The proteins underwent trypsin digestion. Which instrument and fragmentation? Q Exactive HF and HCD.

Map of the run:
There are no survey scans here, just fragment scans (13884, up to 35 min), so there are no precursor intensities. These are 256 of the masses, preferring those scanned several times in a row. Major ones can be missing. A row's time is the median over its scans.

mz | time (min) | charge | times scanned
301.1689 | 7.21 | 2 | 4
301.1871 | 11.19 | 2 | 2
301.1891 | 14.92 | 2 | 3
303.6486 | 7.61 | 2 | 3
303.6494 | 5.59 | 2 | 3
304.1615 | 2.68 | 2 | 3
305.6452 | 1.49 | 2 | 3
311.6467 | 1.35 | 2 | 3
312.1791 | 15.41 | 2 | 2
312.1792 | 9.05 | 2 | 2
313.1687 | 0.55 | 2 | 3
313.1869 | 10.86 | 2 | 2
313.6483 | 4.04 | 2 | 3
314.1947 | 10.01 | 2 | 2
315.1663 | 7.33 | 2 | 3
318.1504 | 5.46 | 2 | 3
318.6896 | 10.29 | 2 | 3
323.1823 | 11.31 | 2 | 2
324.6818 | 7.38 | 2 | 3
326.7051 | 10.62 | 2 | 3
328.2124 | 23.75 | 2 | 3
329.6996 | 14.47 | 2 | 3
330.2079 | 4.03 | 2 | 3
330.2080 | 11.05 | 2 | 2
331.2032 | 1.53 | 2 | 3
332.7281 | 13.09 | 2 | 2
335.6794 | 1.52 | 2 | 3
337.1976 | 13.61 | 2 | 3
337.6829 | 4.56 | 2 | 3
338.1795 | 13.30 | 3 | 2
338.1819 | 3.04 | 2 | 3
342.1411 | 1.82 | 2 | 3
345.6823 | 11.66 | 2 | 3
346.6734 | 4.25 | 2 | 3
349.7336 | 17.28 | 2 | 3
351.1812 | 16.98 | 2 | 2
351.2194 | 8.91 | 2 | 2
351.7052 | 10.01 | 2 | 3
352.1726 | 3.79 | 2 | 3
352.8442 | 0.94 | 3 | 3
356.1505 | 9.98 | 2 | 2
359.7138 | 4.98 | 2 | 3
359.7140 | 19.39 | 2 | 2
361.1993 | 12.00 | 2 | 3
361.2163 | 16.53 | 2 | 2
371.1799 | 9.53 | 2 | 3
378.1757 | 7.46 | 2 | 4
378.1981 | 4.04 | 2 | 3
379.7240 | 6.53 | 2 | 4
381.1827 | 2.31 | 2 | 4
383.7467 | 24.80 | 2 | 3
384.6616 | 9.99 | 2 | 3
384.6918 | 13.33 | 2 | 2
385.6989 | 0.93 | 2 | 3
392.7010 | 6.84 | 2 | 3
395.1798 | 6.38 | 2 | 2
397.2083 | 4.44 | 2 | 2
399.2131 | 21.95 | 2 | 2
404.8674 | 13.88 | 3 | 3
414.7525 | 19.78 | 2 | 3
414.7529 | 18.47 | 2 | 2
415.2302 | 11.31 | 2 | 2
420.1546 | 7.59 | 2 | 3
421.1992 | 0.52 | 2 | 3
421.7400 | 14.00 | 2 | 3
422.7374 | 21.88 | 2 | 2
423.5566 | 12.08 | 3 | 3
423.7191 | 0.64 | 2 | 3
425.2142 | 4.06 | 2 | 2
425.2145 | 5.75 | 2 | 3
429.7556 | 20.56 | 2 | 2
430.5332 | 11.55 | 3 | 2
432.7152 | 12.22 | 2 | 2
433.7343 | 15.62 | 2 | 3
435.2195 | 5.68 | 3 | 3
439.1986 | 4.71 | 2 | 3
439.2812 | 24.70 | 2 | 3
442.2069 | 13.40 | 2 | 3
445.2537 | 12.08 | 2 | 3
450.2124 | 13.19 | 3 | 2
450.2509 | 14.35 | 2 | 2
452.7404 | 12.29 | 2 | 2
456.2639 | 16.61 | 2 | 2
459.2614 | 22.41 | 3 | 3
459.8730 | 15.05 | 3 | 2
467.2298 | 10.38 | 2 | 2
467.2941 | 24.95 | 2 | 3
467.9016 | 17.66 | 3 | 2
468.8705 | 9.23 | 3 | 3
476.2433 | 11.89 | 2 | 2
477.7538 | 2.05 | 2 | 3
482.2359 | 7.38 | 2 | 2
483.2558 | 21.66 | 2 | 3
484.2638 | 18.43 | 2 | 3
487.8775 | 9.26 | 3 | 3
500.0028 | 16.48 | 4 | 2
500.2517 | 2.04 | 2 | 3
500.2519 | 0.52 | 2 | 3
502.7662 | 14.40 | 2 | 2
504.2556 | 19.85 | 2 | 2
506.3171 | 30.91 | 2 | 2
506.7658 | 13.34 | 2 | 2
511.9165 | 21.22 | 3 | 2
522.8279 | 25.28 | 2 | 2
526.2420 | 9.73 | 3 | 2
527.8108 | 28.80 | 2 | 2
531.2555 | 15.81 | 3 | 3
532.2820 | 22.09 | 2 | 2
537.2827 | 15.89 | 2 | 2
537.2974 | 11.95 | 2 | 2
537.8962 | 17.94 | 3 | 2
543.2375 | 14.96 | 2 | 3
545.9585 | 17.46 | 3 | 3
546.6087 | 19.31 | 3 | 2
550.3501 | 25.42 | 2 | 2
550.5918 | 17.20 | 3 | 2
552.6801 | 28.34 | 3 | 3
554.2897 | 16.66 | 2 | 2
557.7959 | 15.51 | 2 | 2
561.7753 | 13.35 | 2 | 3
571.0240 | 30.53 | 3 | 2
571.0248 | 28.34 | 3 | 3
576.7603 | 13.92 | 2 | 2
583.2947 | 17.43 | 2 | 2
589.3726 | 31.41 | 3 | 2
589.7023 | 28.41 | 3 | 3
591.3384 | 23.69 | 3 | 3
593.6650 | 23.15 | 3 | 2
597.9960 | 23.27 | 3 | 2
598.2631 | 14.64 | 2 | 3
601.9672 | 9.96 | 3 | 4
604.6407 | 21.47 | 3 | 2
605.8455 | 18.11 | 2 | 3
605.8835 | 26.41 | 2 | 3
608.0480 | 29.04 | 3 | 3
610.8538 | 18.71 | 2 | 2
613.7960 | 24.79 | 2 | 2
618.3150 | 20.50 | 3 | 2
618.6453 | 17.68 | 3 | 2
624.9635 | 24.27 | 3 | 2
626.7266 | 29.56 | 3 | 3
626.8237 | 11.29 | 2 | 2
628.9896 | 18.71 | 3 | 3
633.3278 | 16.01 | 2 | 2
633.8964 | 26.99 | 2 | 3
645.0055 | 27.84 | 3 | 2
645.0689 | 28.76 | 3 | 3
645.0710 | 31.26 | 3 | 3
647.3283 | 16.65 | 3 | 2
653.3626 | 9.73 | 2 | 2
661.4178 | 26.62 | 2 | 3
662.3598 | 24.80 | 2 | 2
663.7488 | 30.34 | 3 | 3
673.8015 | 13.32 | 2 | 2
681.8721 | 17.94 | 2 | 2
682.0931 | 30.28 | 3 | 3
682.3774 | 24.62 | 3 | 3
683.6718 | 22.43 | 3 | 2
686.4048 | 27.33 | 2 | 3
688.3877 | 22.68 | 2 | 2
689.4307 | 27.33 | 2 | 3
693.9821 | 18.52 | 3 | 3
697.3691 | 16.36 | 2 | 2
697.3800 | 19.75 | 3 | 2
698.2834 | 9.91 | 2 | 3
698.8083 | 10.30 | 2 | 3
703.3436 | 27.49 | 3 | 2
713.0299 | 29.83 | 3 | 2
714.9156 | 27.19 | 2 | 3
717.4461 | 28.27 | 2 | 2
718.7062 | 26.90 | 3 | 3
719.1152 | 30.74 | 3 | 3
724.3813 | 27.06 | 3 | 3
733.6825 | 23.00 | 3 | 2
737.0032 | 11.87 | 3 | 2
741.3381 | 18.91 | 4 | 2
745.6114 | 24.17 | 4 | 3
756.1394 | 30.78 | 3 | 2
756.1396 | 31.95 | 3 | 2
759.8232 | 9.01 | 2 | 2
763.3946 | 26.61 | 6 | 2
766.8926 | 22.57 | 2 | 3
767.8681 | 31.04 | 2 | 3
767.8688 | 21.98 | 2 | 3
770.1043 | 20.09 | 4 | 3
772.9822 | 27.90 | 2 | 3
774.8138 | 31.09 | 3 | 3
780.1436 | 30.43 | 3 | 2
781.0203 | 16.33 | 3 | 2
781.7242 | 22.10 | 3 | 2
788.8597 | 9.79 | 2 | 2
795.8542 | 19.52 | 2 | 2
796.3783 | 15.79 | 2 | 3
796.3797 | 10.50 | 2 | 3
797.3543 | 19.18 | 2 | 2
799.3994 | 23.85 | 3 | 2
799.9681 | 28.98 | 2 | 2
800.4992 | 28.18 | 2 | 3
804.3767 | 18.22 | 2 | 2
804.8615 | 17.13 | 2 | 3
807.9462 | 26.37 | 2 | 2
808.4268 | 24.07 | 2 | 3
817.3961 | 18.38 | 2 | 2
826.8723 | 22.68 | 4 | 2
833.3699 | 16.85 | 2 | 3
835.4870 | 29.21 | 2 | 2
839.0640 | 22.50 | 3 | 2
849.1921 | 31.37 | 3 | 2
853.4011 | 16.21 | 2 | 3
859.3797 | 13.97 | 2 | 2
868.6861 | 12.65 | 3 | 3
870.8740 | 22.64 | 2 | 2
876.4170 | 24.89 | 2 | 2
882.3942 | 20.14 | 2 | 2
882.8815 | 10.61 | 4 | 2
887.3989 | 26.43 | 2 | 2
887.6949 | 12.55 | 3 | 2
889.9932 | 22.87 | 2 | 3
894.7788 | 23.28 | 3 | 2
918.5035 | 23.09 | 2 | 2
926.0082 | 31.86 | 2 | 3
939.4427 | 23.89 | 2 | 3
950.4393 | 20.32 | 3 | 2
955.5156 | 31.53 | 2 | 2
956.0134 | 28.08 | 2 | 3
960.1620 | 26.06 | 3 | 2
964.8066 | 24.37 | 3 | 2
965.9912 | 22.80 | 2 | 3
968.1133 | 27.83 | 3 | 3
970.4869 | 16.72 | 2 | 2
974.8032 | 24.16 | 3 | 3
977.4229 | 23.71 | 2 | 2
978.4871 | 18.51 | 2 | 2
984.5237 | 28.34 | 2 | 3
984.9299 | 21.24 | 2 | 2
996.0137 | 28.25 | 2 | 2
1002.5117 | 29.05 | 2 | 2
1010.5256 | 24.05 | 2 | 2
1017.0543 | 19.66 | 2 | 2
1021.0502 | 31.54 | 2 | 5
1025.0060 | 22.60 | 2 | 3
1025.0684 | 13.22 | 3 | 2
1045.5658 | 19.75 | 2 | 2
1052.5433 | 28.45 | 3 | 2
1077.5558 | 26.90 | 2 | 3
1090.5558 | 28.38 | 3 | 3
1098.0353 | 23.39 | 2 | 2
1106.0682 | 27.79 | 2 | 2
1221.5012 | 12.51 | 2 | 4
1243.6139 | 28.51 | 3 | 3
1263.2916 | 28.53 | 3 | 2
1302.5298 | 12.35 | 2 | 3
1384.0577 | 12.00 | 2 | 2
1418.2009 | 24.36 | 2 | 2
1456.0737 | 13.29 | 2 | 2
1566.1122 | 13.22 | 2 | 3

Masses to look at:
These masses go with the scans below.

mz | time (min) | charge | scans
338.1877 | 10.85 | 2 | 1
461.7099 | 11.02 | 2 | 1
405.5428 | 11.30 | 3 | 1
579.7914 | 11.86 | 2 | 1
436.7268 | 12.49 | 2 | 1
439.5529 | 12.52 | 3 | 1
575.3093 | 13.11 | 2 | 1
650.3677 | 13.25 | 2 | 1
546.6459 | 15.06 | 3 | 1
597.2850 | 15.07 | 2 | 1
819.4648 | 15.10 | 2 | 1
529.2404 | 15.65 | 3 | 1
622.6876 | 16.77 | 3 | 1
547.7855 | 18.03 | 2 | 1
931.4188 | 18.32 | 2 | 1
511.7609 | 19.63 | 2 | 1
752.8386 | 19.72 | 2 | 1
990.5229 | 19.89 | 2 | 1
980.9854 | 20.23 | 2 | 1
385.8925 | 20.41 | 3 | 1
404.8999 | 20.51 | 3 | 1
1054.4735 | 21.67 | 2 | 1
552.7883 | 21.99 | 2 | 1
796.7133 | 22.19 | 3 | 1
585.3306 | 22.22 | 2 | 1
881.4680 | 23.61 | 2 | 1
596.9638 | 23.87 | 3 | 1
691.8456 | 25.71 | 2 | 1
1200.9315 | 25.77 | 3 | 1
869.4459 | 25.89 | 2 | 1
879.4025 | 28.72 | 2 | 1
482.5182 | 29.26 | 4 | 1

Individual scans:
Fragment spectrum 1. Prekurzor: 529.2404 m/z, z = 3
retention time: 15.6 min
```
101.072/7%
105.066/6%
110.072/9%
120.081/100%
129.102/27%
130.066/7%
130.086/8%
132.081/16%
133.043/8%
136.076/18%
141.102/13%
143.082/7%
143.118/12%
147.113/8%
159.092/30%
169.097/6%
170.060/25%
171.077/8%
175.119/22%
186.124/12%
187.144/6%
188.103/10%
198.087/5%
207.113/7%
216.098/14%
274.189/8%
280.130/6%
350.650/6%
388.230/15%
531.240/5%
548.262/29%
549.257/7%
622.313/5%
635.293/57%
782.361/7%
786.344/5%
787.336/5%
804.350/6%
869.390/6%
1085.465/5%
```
Interpreted peaks: y1 at 175.119, y2 at 274.189, y3 at 388.230, y4 at 548.262, y5 at 635.293, y6 at 782.361, y7 at 869.390, y9 at 1085.465, b6 at 804.350, y4-NH3 at 531.240, b5-NH3^2 at 350.650, b6-H2O at 786.344, imm. F at 120.081, imm. C(cam) at 133.043, imm. W at 159.092
Rank 1: [Carbamidomethyl]-WEKTDSFSC[Carbamidomethyl]NVR
Chance of being right: 40%
Also possible: WE[Carbamidomethyl]KTDSFSC[Carbamidomethyl]NVR (prob. 20%); WEK[Carbamidomethyl]TDSFSC[Carbamidomethyl]NVR (prob. 10%)
Too few site-determining ions to place the modification firmly.

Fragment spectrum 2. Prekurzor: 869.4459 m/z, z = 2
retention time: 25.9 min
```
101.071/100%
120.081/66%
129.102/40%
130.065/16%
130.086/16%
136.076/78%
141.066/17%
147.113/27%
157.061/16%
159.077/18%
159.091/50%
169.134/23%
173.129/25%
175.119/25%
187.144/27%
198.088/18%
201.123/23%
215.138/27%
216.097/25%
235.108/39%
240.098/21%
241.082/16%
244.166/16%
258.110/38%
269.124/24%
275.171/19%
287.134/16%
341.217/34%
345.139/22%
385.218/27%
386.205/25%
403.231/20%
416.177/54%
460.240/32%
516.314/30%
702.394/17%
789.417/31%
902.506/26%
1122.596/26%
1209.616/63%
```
Interpreted peaks: y1 at 147.113, y2 at 275.171, y3 at 403.231, y4 at 516.314, y5 at 702.394, y6 at 789.417, y7 at 902.506, y9 at 1122.596, y10 at 1209.616, b2 at 159.077, b3 at 287.134, b4 at 416.177, y1-H2O at 129.102, y1-NH3 at 130.086, y3-H2O at 385.218, y3-NH3 at 386.205, b2-H2O at 141.066, b3-H2O at 269.124, int. IS-CO at 173.129, int. SQ-H2O at 198.088, int. IS at 201.123, int. SQ at 216.097, int. QE-H2O at 240.098, int. QE at 258.110, int. SQE at 345.139, imm. Q at 101.071, imm. Y at 136.076, imm. W at 159.091
Rank 1: ASQEISGYLSWLQQK
Chance of being right: 99%
Also possible: -

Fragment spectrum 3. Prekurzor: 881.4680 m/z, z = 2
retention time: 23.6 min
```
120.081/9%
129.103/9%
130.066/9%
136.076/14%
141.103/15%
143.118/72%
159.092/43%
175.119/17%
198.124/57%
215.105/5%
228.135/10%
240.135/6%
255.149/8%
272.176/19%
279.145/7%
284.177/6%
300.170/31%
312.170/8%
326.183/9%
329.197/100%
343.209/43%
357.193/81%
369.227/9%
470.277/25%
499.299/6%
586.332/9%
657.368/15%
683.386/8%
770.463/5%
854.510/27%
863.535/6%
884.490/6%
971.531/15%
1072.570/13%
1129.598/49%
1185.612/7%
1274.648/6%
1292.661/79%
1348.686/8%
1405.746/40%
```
Interpreted peaks: y1 at 175.119, y3 at 343.209, y5 at 499.299, y6 at 586.332, y7 at 657.368, y9 at 884.490, y10 at 971.531, y11 at 1072.570, y12 at 1129.598, y13 at 1292.661, y14 at 1405.746, b2 at 357.193, b3 at 470.277, y3-NH3 at 326.183, y13-H2O at 1274.648, a1 at 143.118, a2 at 329.197, int. NL at 228.135, int. WI-CO at 272.176, int. WI at 300.170, imm. Y at 136.076, imm. W at 159.092
Rank 1: [Carbamidomethyl]-LWIYGTSNLASGVPAR
Chance of being right: 65%
Also possible: -

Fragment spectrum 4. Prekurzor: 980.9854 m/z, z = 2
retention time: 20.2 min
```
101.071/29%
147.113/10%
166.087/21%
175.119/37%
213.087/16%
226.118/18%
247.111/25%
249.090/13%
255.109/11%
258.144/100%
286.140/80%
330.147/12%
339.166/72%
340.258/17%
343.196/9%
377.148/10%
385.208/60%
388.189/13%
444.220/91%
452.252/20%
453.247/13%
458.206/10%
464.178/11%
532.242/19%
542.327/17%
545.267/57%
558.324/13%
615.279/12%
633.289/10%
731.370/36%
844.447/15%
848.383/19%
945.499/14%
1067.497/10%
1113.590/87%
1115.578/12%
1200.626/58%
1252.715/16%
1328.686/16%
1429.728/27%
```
Interpreted peaks: y1 at 175.119, y4 at 444.220, y5 at 545.267, y7 at 731.370, y8 at 844.447, y9 at 945.499, y11 at 1113.590, y12 at 1200.626, y13 at 1328.686, y14 at 1429.728, b2 at 286.140, b3 at 385.208, b4 at 532.242, b5 at 633.289, b7 at 848.383, b5-H2O at 615.279, a2 at 258.144, int. VM[Oxidation] at 247.111, int. M[Oxidation]T at 249.090, int. M[Oxidation]TQ at 377.148, int. M[Oxidation]TQS at 464.178, imm. Q at 101.071
Rank 1: [Carbamidomethyl]-DIVM[Oxidation]TQSPATLSVTPGDR
Chance of being right: 65%
Also possible: D[Carbamidomethyl]IVM[Oxidation]TQSPATLSVTPGDR (prob. 5%)
Too few site-determining ions to place the modification firmly.

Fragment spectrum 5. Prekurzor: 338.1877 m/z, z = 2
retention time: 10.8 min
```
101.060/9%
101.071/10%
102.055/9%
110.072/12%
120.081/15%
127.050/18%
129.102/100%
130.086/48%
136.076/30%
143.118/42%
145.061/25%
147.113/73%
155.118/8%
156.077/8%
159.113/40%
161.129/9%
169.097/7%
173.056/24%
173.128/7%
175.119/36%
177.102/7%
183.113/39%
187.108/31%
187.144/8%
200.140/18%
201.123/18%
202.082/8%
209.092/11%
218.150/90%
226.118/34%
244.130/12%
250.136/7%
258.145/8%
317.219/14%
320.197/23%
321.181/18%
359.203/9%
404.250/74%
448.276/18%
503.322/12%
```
Interpreted peaks: y1 at 147.113, y3 at 317.219, y4 at 404.250, y5 at 503.322, b2 at 173.056, y1-H2O at 129.102, y1-NH3 at 130.086, a2 at 145.061, a3 at 244.130, int. VSA at 258.145
Rank 1: DGVSAVK
Chance of being right: 80%
Also possible: DGVSVAK (prob. 10%)
The peaks leave doubt about the order of one residue pair.

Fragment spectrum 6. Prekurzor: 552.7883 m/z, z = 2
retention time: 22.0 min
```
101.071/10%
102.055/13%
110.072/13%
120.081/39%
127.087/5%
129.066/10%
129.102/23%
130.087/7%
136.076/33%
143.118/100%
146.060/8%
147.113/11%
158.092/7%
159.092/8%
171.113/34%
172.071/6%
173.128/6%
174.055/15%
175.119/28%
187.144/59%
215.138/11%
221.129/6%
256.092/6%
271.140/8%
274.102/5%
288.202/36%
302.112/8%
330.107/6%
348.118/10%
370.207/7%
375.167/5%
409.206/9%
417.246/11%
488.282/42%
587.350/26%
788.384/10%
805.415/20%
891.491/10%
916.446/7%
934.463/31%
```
Interpreted peaks: y1 at 175.119, y2 at 288.202, y3 at 417.246, y4 at 488.282, y5 at 587.350, y6 at 805.415, y7 at 934.463, b2 at 171.113, y1-NH3 at 158.092, y7-H2O at 916.446, a2 at 143.118, int. EW[Dioxidation]-H2O at 330.107, int. EW[Dioxidation] at 348.118, imm. E at 102.055, imm. W at 159.092
Rank 1: GLEW[Dioxidation]VAEIR
Chance of being right: 90%
Also possible: -

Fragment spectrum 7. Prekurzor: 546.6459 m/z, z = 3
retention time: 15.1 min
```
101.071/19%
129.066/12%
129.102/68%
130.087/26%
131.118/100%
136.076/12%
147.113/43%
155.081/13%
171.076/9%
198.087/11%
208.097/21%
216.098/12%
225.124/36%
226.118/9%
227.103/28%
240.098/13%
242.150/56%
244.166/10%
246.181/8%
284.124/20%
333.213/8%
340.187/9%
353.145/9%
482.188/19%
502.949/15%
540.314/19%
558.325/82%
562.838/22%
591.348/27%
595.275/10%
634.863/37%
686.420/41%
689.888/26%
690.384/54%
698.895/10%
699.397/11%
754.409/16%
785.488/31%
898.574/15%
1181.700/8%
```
Interpreted peaks: y1 at 147.113, y2 at 246.181, y3 at 333.213, y6 at 558.325, y7 at 686.420, y8 at 785.488, y9 at 898.574, y11^2 at 562.838, y12 at 1181.700, y12^2 at 591.348, y13^2 at 634.863, y14^2 at 698.895, b2 at 242.150, y1-H2O at 129.102, y1-NH3 at 130.087, y6-H2O at 540.314, y14-H2O^2 at 689.888, y14-NH3^2 at 690.384, y15-NH3^2 at 754.409, b2-NH3 at 225.124, int. GA at 129.066, int. GP at 155.081, int. QS-H2O at 198.087, int. QS at 216.098, int. PGA at 226.118, int. PE at 227.103, int. GPE at 284.124, int. PEL at 340.187, imm. Q at 101.071, y14^2 M+1 at 699.397
Rank 1: LQQSGPELVKPGASVK
Chance of being right: 99%
Also possible: -

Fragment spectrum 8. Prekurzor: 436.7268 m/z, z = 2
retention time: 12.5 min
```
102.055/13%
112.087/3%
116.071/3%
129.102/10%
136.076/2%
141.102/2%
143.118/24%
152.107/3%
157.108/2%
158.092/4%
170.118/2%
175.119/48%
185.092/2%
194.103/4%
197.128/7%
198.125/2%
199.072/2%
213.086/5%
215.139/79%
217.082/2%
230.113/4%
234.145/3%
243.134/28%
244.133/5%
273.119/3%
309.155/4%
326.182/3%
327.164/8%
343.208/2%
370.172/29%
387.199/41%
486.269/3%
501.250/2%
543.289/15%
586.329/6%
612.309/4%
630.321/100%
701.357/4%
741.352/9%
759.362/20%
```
Interpreted peaks: y1 at 175.119, y3 at 387.199, y4 at 486.269, y5 at 543.289, y6 at 630.321, y7 at 759.362, b2 at 243.134, y1-H2O at 157.108, y1-NH3 at 158.092, y2-NH3 at 273.119, y3-NH3 at 370.172, y6-H2O at 612.309, y7-H2O at 741.352, a2 at 215.139, int. PD-CO at 185.092, int. VP at 197.128, int. ES-H2O at 199.072, int. PD at 213.086, int. ES at 217.082, imm. E at 102.055, imm. R-NH3 at 112.087
Rank 1: LESGVPDR
Chance of being right: 99%
Also possible: -

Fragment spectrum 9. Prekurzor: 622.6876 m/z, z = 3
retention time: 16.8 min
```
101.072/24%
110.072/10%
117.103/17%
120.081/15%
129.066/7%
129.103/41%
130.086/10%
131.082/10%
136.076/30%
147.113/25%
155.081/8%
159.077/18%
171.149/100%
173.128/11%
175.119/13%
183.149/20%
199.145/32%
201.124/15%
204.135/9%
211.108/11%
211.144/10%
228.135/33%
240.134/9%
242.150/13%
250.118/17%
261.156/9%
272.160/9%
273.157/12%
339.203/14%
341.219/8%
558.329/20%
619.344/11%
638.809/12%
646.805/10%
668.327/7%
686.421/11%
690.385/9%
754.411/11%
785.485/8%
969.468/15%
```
Interpreted peaks: y1 at 147.113, y6 at 558.329, y7 at 686.421, y8 at 785.485, b2 at 228.135, b3 at 341.219, y1-H2O at 129.103, y1-NH3 at 130.086, y14-H2O^2 at 690.385, y15-H2O^2 at 754.411, b2-NH3 at 211.108, b6-NH3 at 668.327, imm. Q at 101.072
Rank 1: VQLQESGPELVKPGASVK
Chance of being right: 90%
Also possible: -

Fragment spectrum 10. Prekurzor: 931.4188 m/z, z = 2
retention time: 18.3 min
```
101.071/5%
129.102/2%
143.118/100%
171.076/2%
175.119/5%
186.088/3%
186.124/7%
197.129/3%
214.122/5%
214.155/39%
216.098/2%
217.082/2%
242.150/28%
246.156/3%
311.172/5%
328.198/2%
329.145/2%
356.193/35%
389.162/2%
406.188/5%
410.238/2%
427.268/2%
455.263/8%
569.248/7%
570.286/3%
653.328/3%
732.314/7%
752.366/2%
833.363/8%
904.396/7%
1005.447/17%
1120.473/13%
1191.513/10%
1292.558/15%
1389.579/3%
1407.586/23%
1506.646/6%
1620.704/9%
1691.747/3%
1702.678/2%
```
Interpreted peaks: y1 at 175.119, y2 at 246.156, y3 at 406.188, y4 at 569.248, y5 at 732.314, y6 at 833.363, y7 at 904.396, y8 at 1005.447, y9 at 1120.473, y10 at 1191.513, y11 at 1292.558, y12 at 1407.586, y13 at 1506.646, y14 at 1620.704, y15 at 1691.747, b2 at 242.150, b3 at 356.193, b4 at 455.263, b5 at 570.286, y3-NH3 at 389.162, y12-H2O at 1389.579, b6-H2O at 653.328, a1 at 143.118, a2 at 214.155, a3 at 328.198, a4 at 427.268, int. AN at 186.088, int. DT at 217.082, int. NVD at 329.145
Rank 1: [Carbamidomethyl]-IANVDTADTATYYC[Carbamidomethyl]AR
Chance of being right: 85%
Also possible: -

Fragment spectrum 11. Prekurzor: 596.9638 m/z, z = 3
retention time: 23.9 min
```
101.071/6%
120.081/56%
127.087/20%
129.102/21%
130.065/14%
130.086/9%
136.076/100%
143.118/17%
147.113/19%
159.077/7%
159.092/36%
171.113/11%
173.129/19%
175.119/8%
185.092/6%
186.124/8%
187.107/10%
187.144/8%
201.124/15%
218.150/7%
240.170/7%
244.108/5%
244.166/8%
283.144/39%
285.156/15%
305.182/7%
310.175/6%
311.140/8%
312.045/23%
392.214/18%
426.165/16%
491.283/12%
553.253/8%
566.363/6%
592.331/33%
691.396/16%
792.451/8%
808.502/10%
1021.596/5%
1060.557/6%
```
Interpreted peaks: y1 at 147.113, y2 at 218.150, y3 at 305.182, y4 at 392.214, y5 at 491.283, y6 at 592.331, y7 at 691.396, y8 at 792.451, b2 at 311.140, b3 at 426.165, y1-H2O at 129.102, y1-NH3 at 130.086, y2-NH3 at 201.124, y12-H2O at 1060.557, a2 at 283.144, int. GT at 159.077, int. VS at 187.107, int. WG at 244.108, imm. F at 120.081, imm. Y at 136.076, imm. W at 159.092
Rank 1: YFDVWGAGTTVTVSSAK
Chance of being right: 99%
Also possible: -

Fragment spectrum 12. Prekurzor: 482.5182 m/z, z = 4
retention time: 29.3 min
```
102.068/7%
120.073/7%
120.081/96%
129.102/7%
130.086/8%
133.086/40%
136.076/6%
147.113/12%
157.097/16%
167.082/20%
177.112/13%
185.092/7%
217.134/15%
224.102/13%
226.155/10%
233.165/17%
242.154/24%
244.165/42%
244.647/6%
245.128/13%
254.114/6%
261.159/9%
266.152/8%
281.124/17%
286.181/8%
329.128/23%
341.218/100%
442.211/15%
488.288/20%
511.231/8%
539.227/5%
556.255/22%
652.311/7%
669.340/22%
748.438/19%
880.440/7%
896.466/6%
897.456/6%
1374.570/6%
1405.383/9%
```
Interpreted peaks: y1 at 147.113, y2 at 244.165, y3 at 341.218, y4 at 488.288, y4^2 at 244.647, y6 at 748.438, b3 at 329.128, b4 at 442.211, b5 at 556.255, b6 at 669.340, b9 at 896.466, y1-H2O at 129.102, y1-NH3 at 130.086, y2-H2O at 226.155, b5-NH3 at 539.227, b6-NH3 at 652.311, int. PS-CO at 157.097, int. PS-H2O at 167.082, int. PS at 185.092, int. FP-CO at 217.134, int. FI-CO at 233.165, int. FP at 245.128, int. FI at 261.159, imm. F at 120.081
Rank 1: C[Carbamidomethyl]PALNLLGGPSVFIFPPK
Chance of being right: 75%
Also possible: -

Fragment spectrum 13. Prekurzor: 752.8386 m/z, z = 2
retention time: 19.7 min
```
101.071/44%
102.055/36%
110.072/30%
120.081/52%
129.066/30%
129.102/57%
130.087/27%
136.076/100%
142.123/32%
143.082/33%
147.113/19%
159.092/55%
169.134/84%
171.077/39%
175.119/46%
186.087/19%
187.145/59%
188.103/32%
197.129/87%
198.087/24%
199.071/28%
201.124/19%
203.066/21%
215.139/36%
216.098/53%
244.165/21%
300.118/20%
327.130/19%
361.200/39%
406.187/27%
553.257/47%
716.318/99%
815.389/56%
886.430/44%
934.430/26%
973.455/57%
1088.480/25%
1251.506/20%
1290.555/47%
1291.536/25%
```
Interpreted peaks: y1 at 175.119, y3 at 406.187, y4 at 553.257, y5 at 716.318, y6 at 815.389, y7 at 886.430, y8 at 973.455, y9 at 1088.480, y11 at 1290.555, b2 at 215.139, b2-H2O at 197.129, b9-H2O at 934.430, a2 at 187.145, int. SD at 203.066, imm. F at 120.081, imm. Y at 136.076
Rank 1: LTSDDSAVYFC[Carbamidomethyl]AR
Chance of being right: 99%
Also possible: -

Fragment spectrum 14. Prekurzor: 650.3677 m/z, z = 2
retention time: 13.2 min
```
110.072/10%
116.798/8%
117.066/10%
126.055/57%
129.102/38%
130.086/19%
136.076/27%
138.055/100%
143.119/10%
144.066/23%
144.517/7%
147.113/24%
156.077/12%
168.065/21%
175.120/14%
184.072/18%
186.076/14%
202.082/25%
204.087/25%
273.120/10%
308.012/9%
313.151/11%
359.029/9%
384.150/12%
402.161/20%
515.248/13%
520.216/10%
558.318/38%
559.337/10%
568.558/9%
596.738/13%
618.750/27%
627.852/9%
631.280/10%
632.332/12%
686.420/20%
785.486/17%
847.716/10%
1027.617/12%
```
Interpreted peaks: y1 at 147.113, y6 at 558.318, y7 at 686.420, y8 at 785.486, y10 at 1027.617, b2 at 202.082, b3 at 273.120, b4 at 402.161, b5 at 515.248, y1-H2O at 129.102, y1-NH3 at 130.086, b2-H2O at 184.072, b4-H2O at 384.150, a1 at 117.066, int. PGAS at 313.151
Rank 1: [Carbamidomethyl]-SGAELVKPGASVK
Chance of being right: 70%
Also possible: -

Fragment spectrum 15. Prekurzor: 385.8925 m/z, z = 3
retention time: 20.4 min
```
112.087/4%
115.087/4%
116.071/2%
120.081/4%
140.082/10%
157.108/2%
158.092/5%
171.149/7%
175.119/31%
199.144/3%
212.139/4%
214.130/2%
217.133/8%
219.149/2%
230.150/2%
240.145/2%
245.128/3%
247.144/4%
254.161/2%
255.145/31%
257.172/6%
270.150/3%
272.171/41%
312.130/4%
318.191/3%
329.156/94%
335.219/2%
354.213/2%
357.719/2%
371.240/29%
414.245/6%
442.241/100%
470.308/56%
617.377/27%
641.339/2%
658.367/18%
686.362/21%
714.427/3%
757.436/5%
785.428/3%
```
Interpreted peaks: y1 at 175.119, y2 at 272.171, y3 at 371.240, y4 at 470.308, y5 at 617.377, y6 at 714.427, y6^2 at 357.719, b2 at 214.130, b3 at 329.156, b4 at 442.241, b5^2 at 270.150, b6 at 686.362, b7 at 785.428, y1-H2O at 157.108, y1-NH3 at 158.092, y2-H2O at 254.161, y2-NH3 at 255.145, y3-NH3 at 354.213, b3-NH3 at 312.130, a4 at 414.245, a6 at 658.367, a7 at 757.436, int. VV-CO at 171.149, int. VV at 199.144, int. PF-CO at 217.133, int. FV-CO at 219.149, int. PF at 245.128, int. FV at 247.144, imm. R-NH3 at 112.087, imm. F at 120.081
Rank 1: RGDLPFVVPR
Chance of being right: 99%
Also possible: -

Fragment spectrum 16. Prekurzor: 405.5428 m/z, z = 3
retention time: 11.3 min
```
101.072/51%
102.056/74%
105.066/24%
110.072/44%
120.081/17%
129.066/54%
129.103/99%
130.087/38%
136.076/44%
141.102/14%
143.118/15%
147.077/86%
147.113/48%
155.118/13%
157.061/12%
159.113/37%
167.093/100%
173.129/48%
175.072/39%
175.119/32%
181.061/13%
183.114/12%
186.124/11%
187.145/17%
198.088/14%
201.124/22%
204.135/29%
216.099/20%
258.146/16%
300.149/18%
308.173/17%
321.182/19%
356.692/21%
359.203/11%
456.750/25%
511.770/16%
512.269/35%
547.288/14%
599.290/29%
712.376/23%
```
Interpreted peaks: y1 at 147.113, y2 at 204.135, y5 at 599.290, y5^2 at 300.149, y6 at 712.376, y6^2 at 356.692, y8^2 at 456.750, b2 at 175.072, y1-H2O at 129.103, y1-NH3 at 130.087, y2-H2O at 186.124, y9-H2O^2 at 511.770, y9-NH3^2 at 512.269, b2-H2O at 157.061, a2 at 147.077, imm. Q at 101.072, imm. H at 110.072
Rank 1: SSQSLLH[Carbamidomethyl]SNGK
Chance of being right: 70%
Also possible: -

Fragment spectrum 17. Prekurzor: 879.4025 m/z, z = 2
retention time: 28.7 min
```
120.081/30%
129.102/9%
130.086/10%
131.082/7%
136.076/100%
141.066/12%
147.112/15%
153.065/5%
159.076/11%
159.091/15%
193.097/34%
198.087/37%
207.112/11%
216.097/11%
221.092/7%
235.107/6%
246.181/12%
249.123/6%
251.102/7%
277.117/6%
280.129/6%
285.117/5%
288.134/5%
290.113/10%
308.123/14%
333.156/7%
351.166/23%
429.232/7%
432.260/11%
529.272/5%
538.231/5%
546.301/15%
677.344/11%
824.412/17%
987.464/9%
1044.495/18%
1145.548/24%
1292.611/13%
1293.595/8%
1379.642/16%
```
Interpreted peaks: y1 at 147.112, y2 at 246.181, y3 at 432.260, y4 at 546.301, y5 at 677.344, y6 at 824.412, y7 at 987.464, y8 at 1044.495, y9 at 1145.548, y10 at 1292.611, y11 at 1379.642, b2 at 159.076, b3 at 216.097, y1-H2O at 129.102, y1-NH3 at 130.086, y4-NH3 at 529.272, b2-H2O at 141.066, b3-H2O at 198.087, a2 at 131.082, int. GY-CO at 193.097, int. SF-CO at 207.112, int. GY at 221.092, int. SF at 235.107, int. FT at 249.123, int. YS at 251.102, int. SGY-H2O at 290.113, int. SGY at 308.123, imm. F at 120.081, imm. Y at 136.076, imm. W at 159.091
Rank 1: ASGYSFTGYFMNWVK
Chance of being right: 99%
Also possible: -

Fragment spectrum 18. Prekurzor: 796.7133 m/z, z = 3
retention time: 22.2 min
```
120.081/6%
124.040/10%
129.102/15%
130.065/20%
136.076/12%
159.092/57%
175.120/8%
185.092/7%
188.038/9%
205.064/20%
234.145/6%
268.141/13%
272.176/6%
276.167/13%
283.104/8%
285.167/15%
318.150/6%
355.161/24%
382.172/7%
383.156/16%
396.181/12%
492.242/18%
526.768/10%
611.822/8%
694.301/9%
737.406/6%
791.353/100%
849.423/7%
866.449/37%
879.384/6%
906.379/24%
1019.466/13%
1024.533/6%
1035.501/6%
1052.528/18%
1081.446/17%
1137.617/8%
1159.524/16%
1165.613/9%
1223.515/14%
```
Interpreted peaks: y1 at 175.120, y2 at 276.167, y4 at 492.242, y6 at 694.301, y7 at 791.353, y7^2 at 396.181, y8 at 906.379, y9 at 1019.466, y11 at 1223.515, b2 at 285.167, b7 at 737.406, b8 at 866.449, b9 at 1052.528, b9^2 at 526.768, b10 at 1165.613, b11^2 at 611.822, y11-CH4SO at 1159.524, b2-NH3 at 268.141, b8-NH3 at 849.423, b9-NH3 at 1035.501, a9 at 1024.533, a10 at 1137.617, int. PS at 185.092, int. GM[Oxidation] at 205.064, int. IGM[Oxidation] at 318.150, imm. W at 159.092
Rank 1: QRPGQGLEWIGM[Oxidation]IDPSDSETR
Chance of being right: 99%
Also possible: -

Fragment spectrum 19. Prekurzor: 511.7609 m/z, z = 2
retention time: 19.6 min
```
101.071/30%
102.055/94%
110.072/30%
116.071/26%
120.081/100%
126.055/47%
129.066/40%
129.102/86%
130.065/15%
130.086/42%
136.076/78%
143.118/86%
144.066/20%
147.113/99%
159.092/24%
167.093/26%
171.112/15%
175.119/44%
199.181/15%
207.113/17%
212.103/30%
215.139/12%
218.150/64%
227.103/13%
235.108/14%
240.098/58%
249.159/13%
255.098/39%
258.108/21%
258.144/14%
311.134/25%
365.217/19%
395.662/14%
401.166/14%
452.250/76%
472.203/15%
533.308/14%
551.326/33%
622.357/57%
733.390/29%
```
Interpreted peaks: y1 at 147.113, y2 at 218.150, y3 at 365.217, y4 at 452.250, y6 at 622.357, b1 at 144.066, b3 at 401.166, b4 at 472.203, y1-H2O at 129.102, y1-NH3 at 130.086, y5-H2O at 533.308, y7-NH3 at 733.390, b2-H2O at 255.098, a1 at 116.071, int. AV-CO at 143.118, int. AV at 171.112, int. SF-CO at 207.113, int. SF at 235.108, int. EQ-H2O at 240.098, int. EQ at 258.108, int. AVS at 258.144, imm. Q at 101.071, imm. E at 102.055, imm. F at 120.081
Rank 1: [Acetyl]-TEQAVSFAK
Chance of being right: 99%
Also possible: -

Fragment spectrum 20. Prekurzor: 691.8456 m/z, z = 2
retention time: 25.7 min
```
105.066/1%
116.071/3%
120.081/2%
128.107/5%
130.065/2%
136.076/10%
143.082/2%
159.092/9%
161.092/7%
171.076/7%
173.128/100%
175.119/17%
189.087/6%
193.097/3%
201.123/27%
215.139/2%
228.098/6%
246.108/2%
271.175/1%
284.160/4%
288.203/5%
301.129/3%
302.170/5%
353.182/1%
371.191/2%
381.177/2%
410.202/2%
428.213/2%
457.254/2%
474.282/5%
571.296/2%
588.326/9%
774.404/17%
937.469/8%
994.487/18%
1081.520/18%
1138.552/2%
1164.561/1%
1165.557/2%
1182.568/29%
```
Interpreted peaks: y1 at 175.119, y2 at 288.203, y3 at 474.282, y4 at 588.326, y5 at 774.404, y6 at 937.469, y7 at 994.487, y8 at 1081.520, y9 at 1182.568, b2 at 201.123, b3 at 302.170, y2-NH3 at 271.175, y3-NH3 at 457.254, y4-NH3 at 571.296, y9-H2O at 1164.561, b3-H2O at 284.160, b4-H2O at 371.191, b5-H2O at 428.213, a2 at 173.128, int. TS-CO at 161.092, int. TS-H2O at 171.076, int. TS at 189.087, int. IT at 215.139, int. TSG-H2O at 228.098, int. TSG at 246.108, int. WN at 301.129, imm. Y at 136.076, imm. W at 159.092, y9-H2O M+1 at 1165.557
Rank 1: SITSGYWNWIR
Chance of being right: 99%
Also possible: -

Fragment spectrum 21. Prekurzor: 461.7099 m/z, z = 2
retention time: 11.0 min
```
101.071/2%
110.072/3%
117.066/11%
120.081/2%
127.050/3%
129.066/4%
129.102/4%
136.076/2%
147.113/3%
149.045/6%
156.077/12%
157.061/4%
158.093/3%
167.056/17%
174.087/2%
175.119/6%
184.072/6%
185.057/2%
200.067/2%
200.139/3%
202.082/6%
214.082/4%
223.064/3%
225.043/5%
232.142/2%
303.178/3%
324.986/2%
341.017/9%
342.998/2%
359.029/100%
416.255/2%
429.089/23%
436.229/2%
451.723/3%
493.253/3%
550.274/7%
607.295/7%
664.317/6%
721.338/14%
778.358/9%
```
Interpreted peaks: y1 at 175.119, y2 at 232.142, y4 at 436.229, y5 at 493.253, y6 at 550.274, y7 at 607.295, y8 at 664.317, y9 at 721.338, y10 at 778.358, b3 at 202.082, y1-NH3 at 158.093, b2-H2O at 127.050, b3-H2O at 184.072, a2 at 117.066, a3 at 174.087, imm. F at 120.081
Rank 1: SGGGGGGGGFGR
Chance of being right: 99%
Also possible: -

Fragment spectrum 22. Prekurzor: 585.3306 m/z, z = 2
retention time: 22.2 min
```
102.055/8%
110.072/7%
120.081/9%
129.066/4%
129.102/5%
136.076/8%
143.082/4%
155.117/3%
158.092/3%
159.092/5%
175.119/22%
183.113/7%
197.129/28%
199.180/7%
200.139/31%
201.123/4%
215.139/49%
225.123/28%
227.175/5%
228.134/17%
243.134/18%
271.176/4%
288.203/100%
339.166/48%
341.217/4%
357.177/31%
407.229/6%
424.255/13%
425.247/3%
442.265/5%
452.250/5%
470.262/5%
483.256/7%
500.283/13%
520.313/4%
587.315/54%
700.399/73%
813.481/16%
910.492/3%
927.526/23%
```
Interpreted peaks: y1 at 175.119, y2 at 288.203, y4 at 500.283, y5 at 587.315, y6 at 700.399, y7 at 813.481, y8 at 927.526, b2 at 243.134, b3 at 357.177, b4 at 470.262, y1-NH3 at 158.092, y2-NH3 at 271.176, y4-NH3 at 483.256, y8-NH3 at 910.492, b2-H2O at 225.123, b3-H2O at 339.166, b4-H2O at 452.250, a1 at 102.055, a2 at 215.139, a4 at 442.265, int. IS-H2O at 183.113, int. II-CO at 199.180, int. LN-CO at 200.139, int. IS at 201.123, int. II at 227.175, int. LN at 228.134, int. LNI at 341.217
Rank 1: ELNIISPDLR
Chance of being right: 99%
Also possible: -

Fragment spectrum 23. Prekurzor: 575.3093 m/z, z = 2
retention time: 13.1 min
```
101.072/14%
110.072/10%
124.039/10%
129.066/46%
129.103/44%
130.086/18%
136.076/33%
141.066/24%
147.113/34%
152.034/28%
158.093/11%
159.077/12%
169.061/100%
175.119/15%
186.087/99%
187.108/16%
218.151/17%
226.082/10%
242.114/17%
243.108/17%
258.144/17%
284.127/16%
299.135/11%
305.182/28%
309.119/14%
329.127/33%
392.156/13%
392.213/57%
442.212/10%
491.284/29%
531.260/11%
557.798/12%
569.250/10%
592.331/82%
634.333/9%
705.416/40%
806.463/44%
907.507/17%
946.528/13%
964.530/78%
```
Interpreted peaks: y1 at 147.113, y2 at 218.151, y3 at 305.182, y4 at 392.213, y5 at 491.284, y6 at 592.331, y7 at 705.416, y8 at 806.463, y9 at 907.507, y10 at 964.530, b2 at 186.087, b3 at 243.108, y1-H2O at 129.103, y1-NH3 at 130.086, y10-H2O at 946.528, b2-NH3 at 169.061, b3-NH3 at 226.082, a2 at 158.093, int. GT-H2O at 141.066, int. GT at 159.077, int. VS at 187.108, imm. Q at 101.072
Rank 1: GQGTTITVSSAK
Chance of being right: 50%
Also possible: GQGTTLTVSSAK (prob. 50%)
The I/L forms fit the peaks equally well.

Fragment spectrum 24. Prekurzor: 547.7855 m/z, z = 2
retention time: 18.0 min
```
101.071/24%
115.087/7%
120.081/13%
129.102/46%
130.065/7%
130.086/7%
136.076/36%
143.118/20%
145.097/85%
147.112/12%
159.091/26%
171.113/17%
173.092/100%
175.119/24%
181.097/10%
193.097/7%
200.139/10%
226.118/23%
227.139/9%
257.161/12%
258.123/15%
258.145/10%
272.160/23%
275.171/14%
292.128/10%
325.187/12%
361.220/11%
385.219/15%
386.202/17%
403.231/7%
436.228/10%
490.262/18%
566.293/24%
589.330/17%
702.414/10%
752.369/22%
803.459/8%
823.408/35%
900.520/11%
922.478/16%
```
Interpreted peaks: y1 at 147.112, y2 at 275.171, y3 at 403.231, y4 at 566.293, y5 at 752.369, y6 at 823.408, y7 at 922.478, b2 at 173.092, b3 at 272.160, y1-H2O at 129.102, y1-NH3 at 130.086, y2-H2O at 257.161, y2-NH3 at 258.145, y3-H2O at 385.219, y3-NH3 at 386.202, b4-H2O at 325.187, a2 at 145.097, int. AV-CO at 143.118, int. AV at 171.113, int. AW at 258.123, int. YQ at 292.128, imm. Q at 101.071, imm. Y at 136.076, imm. W at 159.091
Rank 1: TAVAWYQQK
Chance of being right: 99%
Also possible: -

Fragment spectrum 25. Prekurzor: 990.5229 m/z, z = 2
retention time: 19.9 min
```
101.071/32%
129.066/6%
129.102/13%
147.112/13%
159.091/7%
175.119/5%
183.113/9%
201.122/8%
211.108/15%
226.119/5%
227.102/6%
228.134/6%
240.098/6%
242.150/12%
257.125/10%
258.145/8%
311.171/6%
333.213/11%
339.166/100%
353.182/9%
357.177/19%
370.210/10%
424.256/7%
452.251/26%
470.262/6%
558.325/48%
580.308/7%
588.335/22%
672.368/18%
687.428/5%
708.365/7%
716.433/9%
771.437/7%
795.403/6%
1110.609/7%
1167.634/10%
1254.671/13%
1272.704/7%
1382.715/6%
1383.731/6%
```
Interpreted peaks: y1 at 147.112, y3 at 333.213, y6 at 558.325, y7 at 672.368, y8 at 771.437, y11 at 1110.609, y12 at 1167.634, y13 at 1254.671, y14 at 1382.715, b3 at 357.177, b4 at 470.262, y1-H2O at 129.102, b2-H2O at 211.108, b3-H2O at 339.166, b4-H2O at 452.251, b5-H2O at 580.308, b6-H2O at 708.365, b7-H2O at 795.403, a2 at 201.122, int. GA at 129.066, int. PGA at 226.119, int. PE at 227.102, int. VQ at 228.134, int. QL at 242.150, int. QQ at 257.125, int. ASV at 258.145, int. VNP at 311.171, int. QLQ at 370.210, int. LVNP at 424.256, imm. Q at 101.071
Rank 1: EVQLQQSGPELVNPGASVK
Chance of being right: 75%
Also possible: -

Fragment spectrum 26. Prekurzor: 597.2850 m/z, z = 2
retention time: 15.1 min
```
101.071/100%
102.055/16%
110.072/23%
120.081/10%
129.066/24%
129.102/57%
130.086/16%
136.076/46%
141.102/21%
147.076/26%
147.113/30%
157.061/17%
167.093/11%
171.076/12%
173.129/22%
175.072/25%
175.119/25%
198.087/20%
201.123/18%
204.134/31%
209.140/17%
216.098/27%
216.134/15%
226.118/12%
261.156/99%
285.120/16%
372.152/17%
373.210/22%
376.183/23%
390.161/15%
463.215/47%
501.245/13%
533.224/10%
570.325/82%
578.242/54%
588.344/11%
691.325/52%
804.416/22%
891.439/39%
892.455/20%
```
Interpreted peaks: y1 at 147.113, y2 at 204.134, y3 at 376.183, y4 at 463.215, y5 at 578.242, y6 at 691.325, y7 at 804.416, y8 at 891.439, b2 at 175.072, b4 at 390.161, y1-H2O at 129.102, y1-NH3 at 130.086, y9-H2O^2 at 501.245, b2-H2O at 157.061, b3-H2O at 285.120, b4-H2O at 372.152, a2 at 147.076, imm. Q at 101.071
Rank 1: SSQSLLDSD[Carbamidomethyl]GK
Chance of being right: 70%
Also possible: -

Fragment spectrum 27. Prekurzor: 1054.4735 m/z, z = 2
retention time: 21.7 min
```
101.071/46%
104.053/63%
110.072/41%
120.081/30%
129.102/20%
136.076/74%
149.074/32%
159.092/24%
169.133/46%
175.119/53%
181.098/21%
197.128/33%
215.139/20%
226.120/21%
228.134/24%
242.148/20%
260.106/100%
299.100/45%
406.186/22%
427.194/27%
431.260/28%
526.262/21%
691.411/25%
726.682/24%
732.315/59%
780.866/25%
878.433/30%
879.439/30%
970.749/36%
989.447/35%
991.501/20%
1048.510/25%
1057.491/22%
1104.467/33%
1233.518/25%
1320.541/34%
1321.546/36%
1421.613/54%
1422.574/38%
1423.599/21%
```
Interpreted peaks: y1 at 175.119, y3 at 406.186, y5 at 732.315, y8 at 989.447, y9 at 1104.467, y10 at 1233.518, y11 at 1320.541, y12 at 1421.613, b2 at 260.106, imm. Q at 101.071, imm. M at 104.053, imm. Y at 136.076, y11 M+1 at 1321.546
Rank 1: MQLNSLTSEDSAVYYC[Carbamidomethyl]AR
Chance of being right: 99%
Also possible: -

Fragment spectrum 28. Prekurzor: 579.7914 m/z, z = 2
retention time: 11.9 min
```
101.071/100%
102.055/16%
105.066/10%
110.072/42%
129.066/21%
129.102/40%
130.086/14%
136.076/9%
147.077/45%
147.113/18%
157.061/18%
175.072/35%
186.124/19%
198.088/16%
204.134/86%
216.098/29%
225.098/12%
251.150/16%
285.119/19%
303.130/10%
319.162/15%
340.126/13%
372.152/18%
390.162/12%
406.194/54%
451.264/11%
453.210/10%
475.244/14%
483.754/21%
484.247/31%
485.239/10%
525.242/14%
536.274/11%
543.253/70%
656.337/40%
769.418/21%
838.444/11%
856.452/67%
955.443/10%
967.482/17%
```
Interpreted peaks: y1 at 147.113, y2 at 204.134, y3 at 319.162, y4 at 406.194, y5 at 543.253, y6 at 656.337, y7 at 769.418, y8 at 856.452, y10^2 at 536.274, b2 at 175.072, b3 at 303.130, b4 at 390.162, b9 at 955.443, y1-H2O at 129.102, y1-NH3 at 130.086, y2-H2O at 186.124, y5-H2O at 525.242, y8-H2O at 838.444, y9-NH3 at 967.482, y9-H2O^2 at 483.754, y9-NH3^2 at 484.247, b2-H2O at 157.061, b3-H2O at 285.119, b4-H2O at 372.152, b5-H2O at 485.239, a2 at 147.077, int. SQ-H2O at 198.088, int. SQ at 216.098, int. HS at 225.098, int. LH at 251.150, int. HSN[Deamidated] at 340.126, int. SLLH at 451.264, int. LHSN[Deamidated] at 453.210, imm. Q at 101.071, imm. H at 110.072
Rank 1: SSQSLLHSN[Deamidated]GK
Chance of being right: 99%
Also possible: -

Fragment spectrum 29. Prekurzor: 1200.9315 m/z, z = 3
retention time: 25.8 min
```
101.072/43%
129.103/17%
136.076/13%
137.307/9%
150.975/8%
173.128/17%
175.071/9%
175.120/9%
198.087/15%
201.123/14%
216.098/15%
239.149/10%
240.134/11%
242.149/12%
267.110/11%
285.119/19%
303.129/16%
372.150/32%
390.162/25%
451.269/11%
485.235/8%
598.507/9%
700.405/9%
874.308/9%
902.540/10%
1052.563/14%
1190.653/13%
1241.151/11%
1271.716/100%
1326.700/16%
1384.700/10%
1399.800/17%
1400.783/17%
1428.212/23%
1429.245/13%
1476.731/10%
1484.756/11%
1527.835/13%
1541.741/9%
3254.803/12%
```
Interpreted peaks: y1 at 175.120, y3 at 451.269, y7 at 902.540, y11 at 1271.716, y12 at 1399.800, y12^2 at 700.405, y13 at 1527.835, y17^2 at 1052.563, y19^2 at 1190.653, y20^2 at 1241.151, y22^2 at 1326.700, y25^2 at 1484.756, b2 at 175.071, b3 at 303.129, b4 at 390.162, b3-H2O at 285.119, b4-H2O at 372.150, b5-H2O at 485.235, int. SL-CO at 173.128, int. SQ-H2O at 198.087, int. SL at 201.123, int. SQ at 216.098, int. LQ at 242.149, imm. Q at 101.072, imm. Y at 136.076
Rank 1: SSQSLENSN[Deamidated]GNTYLNWYLQKPGQSPQLLIYR via the M+1 peak
Chance of being right: 75%
Also possible: SSQSLEN[Deamidated]SNGNTYLNWYLQKPGQSPQLLIYR via the M+1 peak (prob. 10%)

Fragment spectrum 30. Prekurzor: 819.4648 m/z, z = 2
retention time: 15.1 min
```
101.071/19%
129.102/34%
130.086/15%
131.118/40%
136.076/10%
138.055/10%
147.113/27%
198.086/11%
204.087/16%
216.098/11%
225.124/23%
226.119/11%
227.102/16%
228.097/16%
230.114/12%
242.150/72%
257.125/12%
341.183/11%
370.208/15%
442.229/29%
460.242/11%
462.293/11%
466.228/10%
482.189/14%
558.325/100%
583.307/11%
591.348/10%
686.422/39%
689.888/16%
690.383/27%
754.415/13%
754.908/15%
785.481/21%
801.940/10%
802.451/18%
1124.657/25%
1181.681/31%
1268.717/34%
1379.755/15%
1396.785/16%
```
The same neutral mass as scan 7, at another charge and at about the same time. Shared peaks include that scan's b2, y1, y6, y7, y8, y12 and y12^2.
Interpreted peaks: y1 at 147.113, y6 at 558.325, y7 at 686.422, y8 at 785.481, y11 at 1124.657, y12 at 1181.681, y12^2 at 591.348, y13 at 1268.717, y14 at 1396.785, b2 at 242.150, b3 at 370.208, y1-H2O at 129.102, y1-NH3 at 130.086, y14-NH3 at 1379.755, y14-H2O^2 at 689.888, y14-NH3^2 at 690.383, y15-NH3^2 at 754.415, b2-NH3 at 225.124, int. QS-H2O at 198.086, int. QS at 216.098, int. PGA at 226.119, int. PE at 227.102, int. QQ at 257.125, imm. Q at 101.071
Rank 1: LQQSGPELVKPGASVK
Chance of being right: 99%
Also possible: -

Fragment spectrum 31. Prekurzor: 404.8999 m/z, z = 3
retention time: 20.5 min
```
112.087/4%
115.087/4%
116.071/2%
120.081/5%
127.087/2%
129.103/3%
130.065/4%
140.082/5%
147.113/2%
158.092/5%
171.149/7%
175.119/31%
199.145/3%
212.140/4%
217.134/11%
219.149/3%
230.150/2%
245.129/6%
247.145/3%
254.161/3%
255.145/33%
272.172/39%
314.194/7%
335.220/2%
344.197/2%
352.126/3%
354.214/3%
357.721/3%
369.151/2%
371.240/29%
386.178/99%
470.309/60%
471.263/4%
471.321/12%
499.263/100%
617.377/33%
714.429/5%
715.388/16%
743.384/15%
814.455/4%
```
Against scan 15, this peptide measures about 57.02 Da heavier. Recurring here: that scan's y1, y2, y3, y4, y5, y6 and y6^2. Moved by the same mass: scan 15's b3 to 386.178, b4 to 499.263, b6 to 743.384.
Interpreted peaks: y1 at 175.119, y2 at 272.172, y3 at 371.240, y4 at 470.309, y5 at 617.377, y6 at 714.429, y6^2 at 357.721, b3 at 386.178, b4 at 499.263, b6 at 743.384, b8^2 at 471.263, y1-NH3 at 158.092, y2-H2O at 254.161, y2-NH3 at 255.145, y3-NH3 at 354.214, b3-NH3 at 369.151, a6 at 715.388, int. VV-CO at 171.149, int. VV at 199.145, int. PF-CO at 217.134, int. FV-CO at 219.149, int. PF at 245.129, int. FV at 247.145, int. PFV at 344.197, imm. R-NH3 at 112.087, imm. F at 120.081
Rank 1: [Carbamidomethyl]-RGDLPFVVPR
Chance of being right: 70%
Also possible: -

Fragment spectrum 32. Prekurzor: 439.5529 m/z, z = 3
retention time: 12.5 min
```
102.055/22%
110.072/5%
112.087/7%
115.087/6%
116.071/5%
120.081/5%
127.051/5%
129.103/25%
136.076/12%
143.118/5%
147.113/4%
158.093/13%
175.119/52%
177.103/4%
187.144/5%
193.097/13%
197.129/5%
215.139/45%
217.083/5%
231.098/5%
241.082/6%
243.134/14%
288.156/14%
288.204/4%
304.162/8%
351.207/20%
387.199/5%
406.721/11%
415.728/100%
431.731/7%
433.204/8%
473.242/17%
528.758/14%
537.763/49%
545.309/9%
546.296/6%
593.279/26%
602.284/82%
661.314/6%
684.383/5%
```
Interpreted peaks: y1 at 175.119, y2 at 288.204, y4 at 545.309, y5^2 at 351.207, y6^2 at 415.728, y7^2 at 473.242, y8^2 at 537.763, y9^2 at 602.284, b2 at 243.134, y1-NH3 at 158.093, y5-NH3 at 684.383, y6-H2O^2 at 406.721, y8-H2O^2 at 528.758, y9-H2O^2 at 593.279, a2 at 215.139, imm. E at 102.055, imm. R-NH3 at 112.087
Rank 1: LEEDEREQLR
Chance of being right: 99%
Also possible: -

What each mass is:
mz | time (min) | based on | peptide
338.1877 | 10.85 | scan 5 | DGVSAVK (uncertain)
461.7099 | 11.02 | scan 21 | SGGGGGGGGFGR
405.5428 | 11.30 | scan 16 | SSQSLLH[Carbamidomethyl]SNGK (uncertain)
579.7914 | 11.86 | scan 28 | SSQSLLHSN[Deamidated]GK
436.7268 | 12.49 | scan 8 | LESGVPDR
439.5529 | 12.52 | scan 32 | LEEDEREQLR
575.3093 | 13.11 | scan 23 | GQGTTITVSSAK (I or L uncertain)
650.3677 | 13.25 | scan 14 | [Carbamidomethyl]-SGAELVKPGASVK (uncertain)
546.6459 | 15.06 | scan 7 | LQQSGPELVKPGASVK
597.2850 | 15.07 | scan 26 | SSQSLLDSD[Carbamidomethyl]GK (uncertain)
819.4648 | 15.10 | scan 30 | LQQSGPELVKPGASVK
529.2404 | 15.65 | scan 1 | [Carbamidomethyl]-WEKTDSFSC[Carbamidomethyl]NVR (only a guess)
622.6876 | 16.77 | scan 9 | VQLQESGPELVKPGASVK
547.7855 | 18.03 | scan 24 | TAVAWYQQK
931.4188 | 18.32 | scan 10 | [Carbamidomethyl]-IANVDTADTATYYC[Carbamidomethyl]AR
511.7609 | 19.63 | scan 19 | [Acetyl]-TEQAVSFAK
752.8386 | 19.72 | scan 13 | LTSDDSAVYFC[Carbamidomethyl]AR
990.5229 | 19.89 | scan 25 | EVQLQQSGPELVNPGASVK (uncertain)
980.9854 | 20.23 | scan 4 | [Carbamidomethyl]-DIVM[Oxidation]TQSPATLSVTPGDR (uncertain)
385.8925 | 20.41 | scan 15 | RGDLPFVVPR
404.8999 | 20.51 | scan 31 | [Carbamidomethyl]-RGDLPFVVPR (uncertain)
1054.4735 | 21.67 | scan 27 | MQLNSLTSEDSAVYYC[Carbamidomethyl]AR
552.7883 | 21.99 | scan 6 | GLEW[Dioxidation]VAEIR
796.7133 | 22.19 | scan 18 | QRPGQGLEWIGM[Oxidation]IDPSDSETR
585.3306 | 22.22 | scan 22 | ELNIISPDLR
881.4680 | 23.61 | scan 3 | [Carbamidomethyl]-LWIYGTSNLASGVPAR (uncertain)
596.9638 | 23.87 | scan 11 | YFDVWGAGTTVTVSSAK
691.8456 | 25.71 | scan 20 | SITSGYWNWIR
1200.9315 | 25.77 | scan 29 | SSQSLENSN[Deamidated]GNTYLNWYLQKPGQSPQLLIYR via the M+1 peak (uncertain)
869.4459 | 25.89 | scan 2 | ASQEISGYLSWLQQK
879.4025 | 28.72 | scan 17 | ASGYSFTGYFMNWVK
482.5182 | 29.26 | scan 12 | C[Carbamidomethyl]PALNLLGGPSVFIFPPK (uncertain)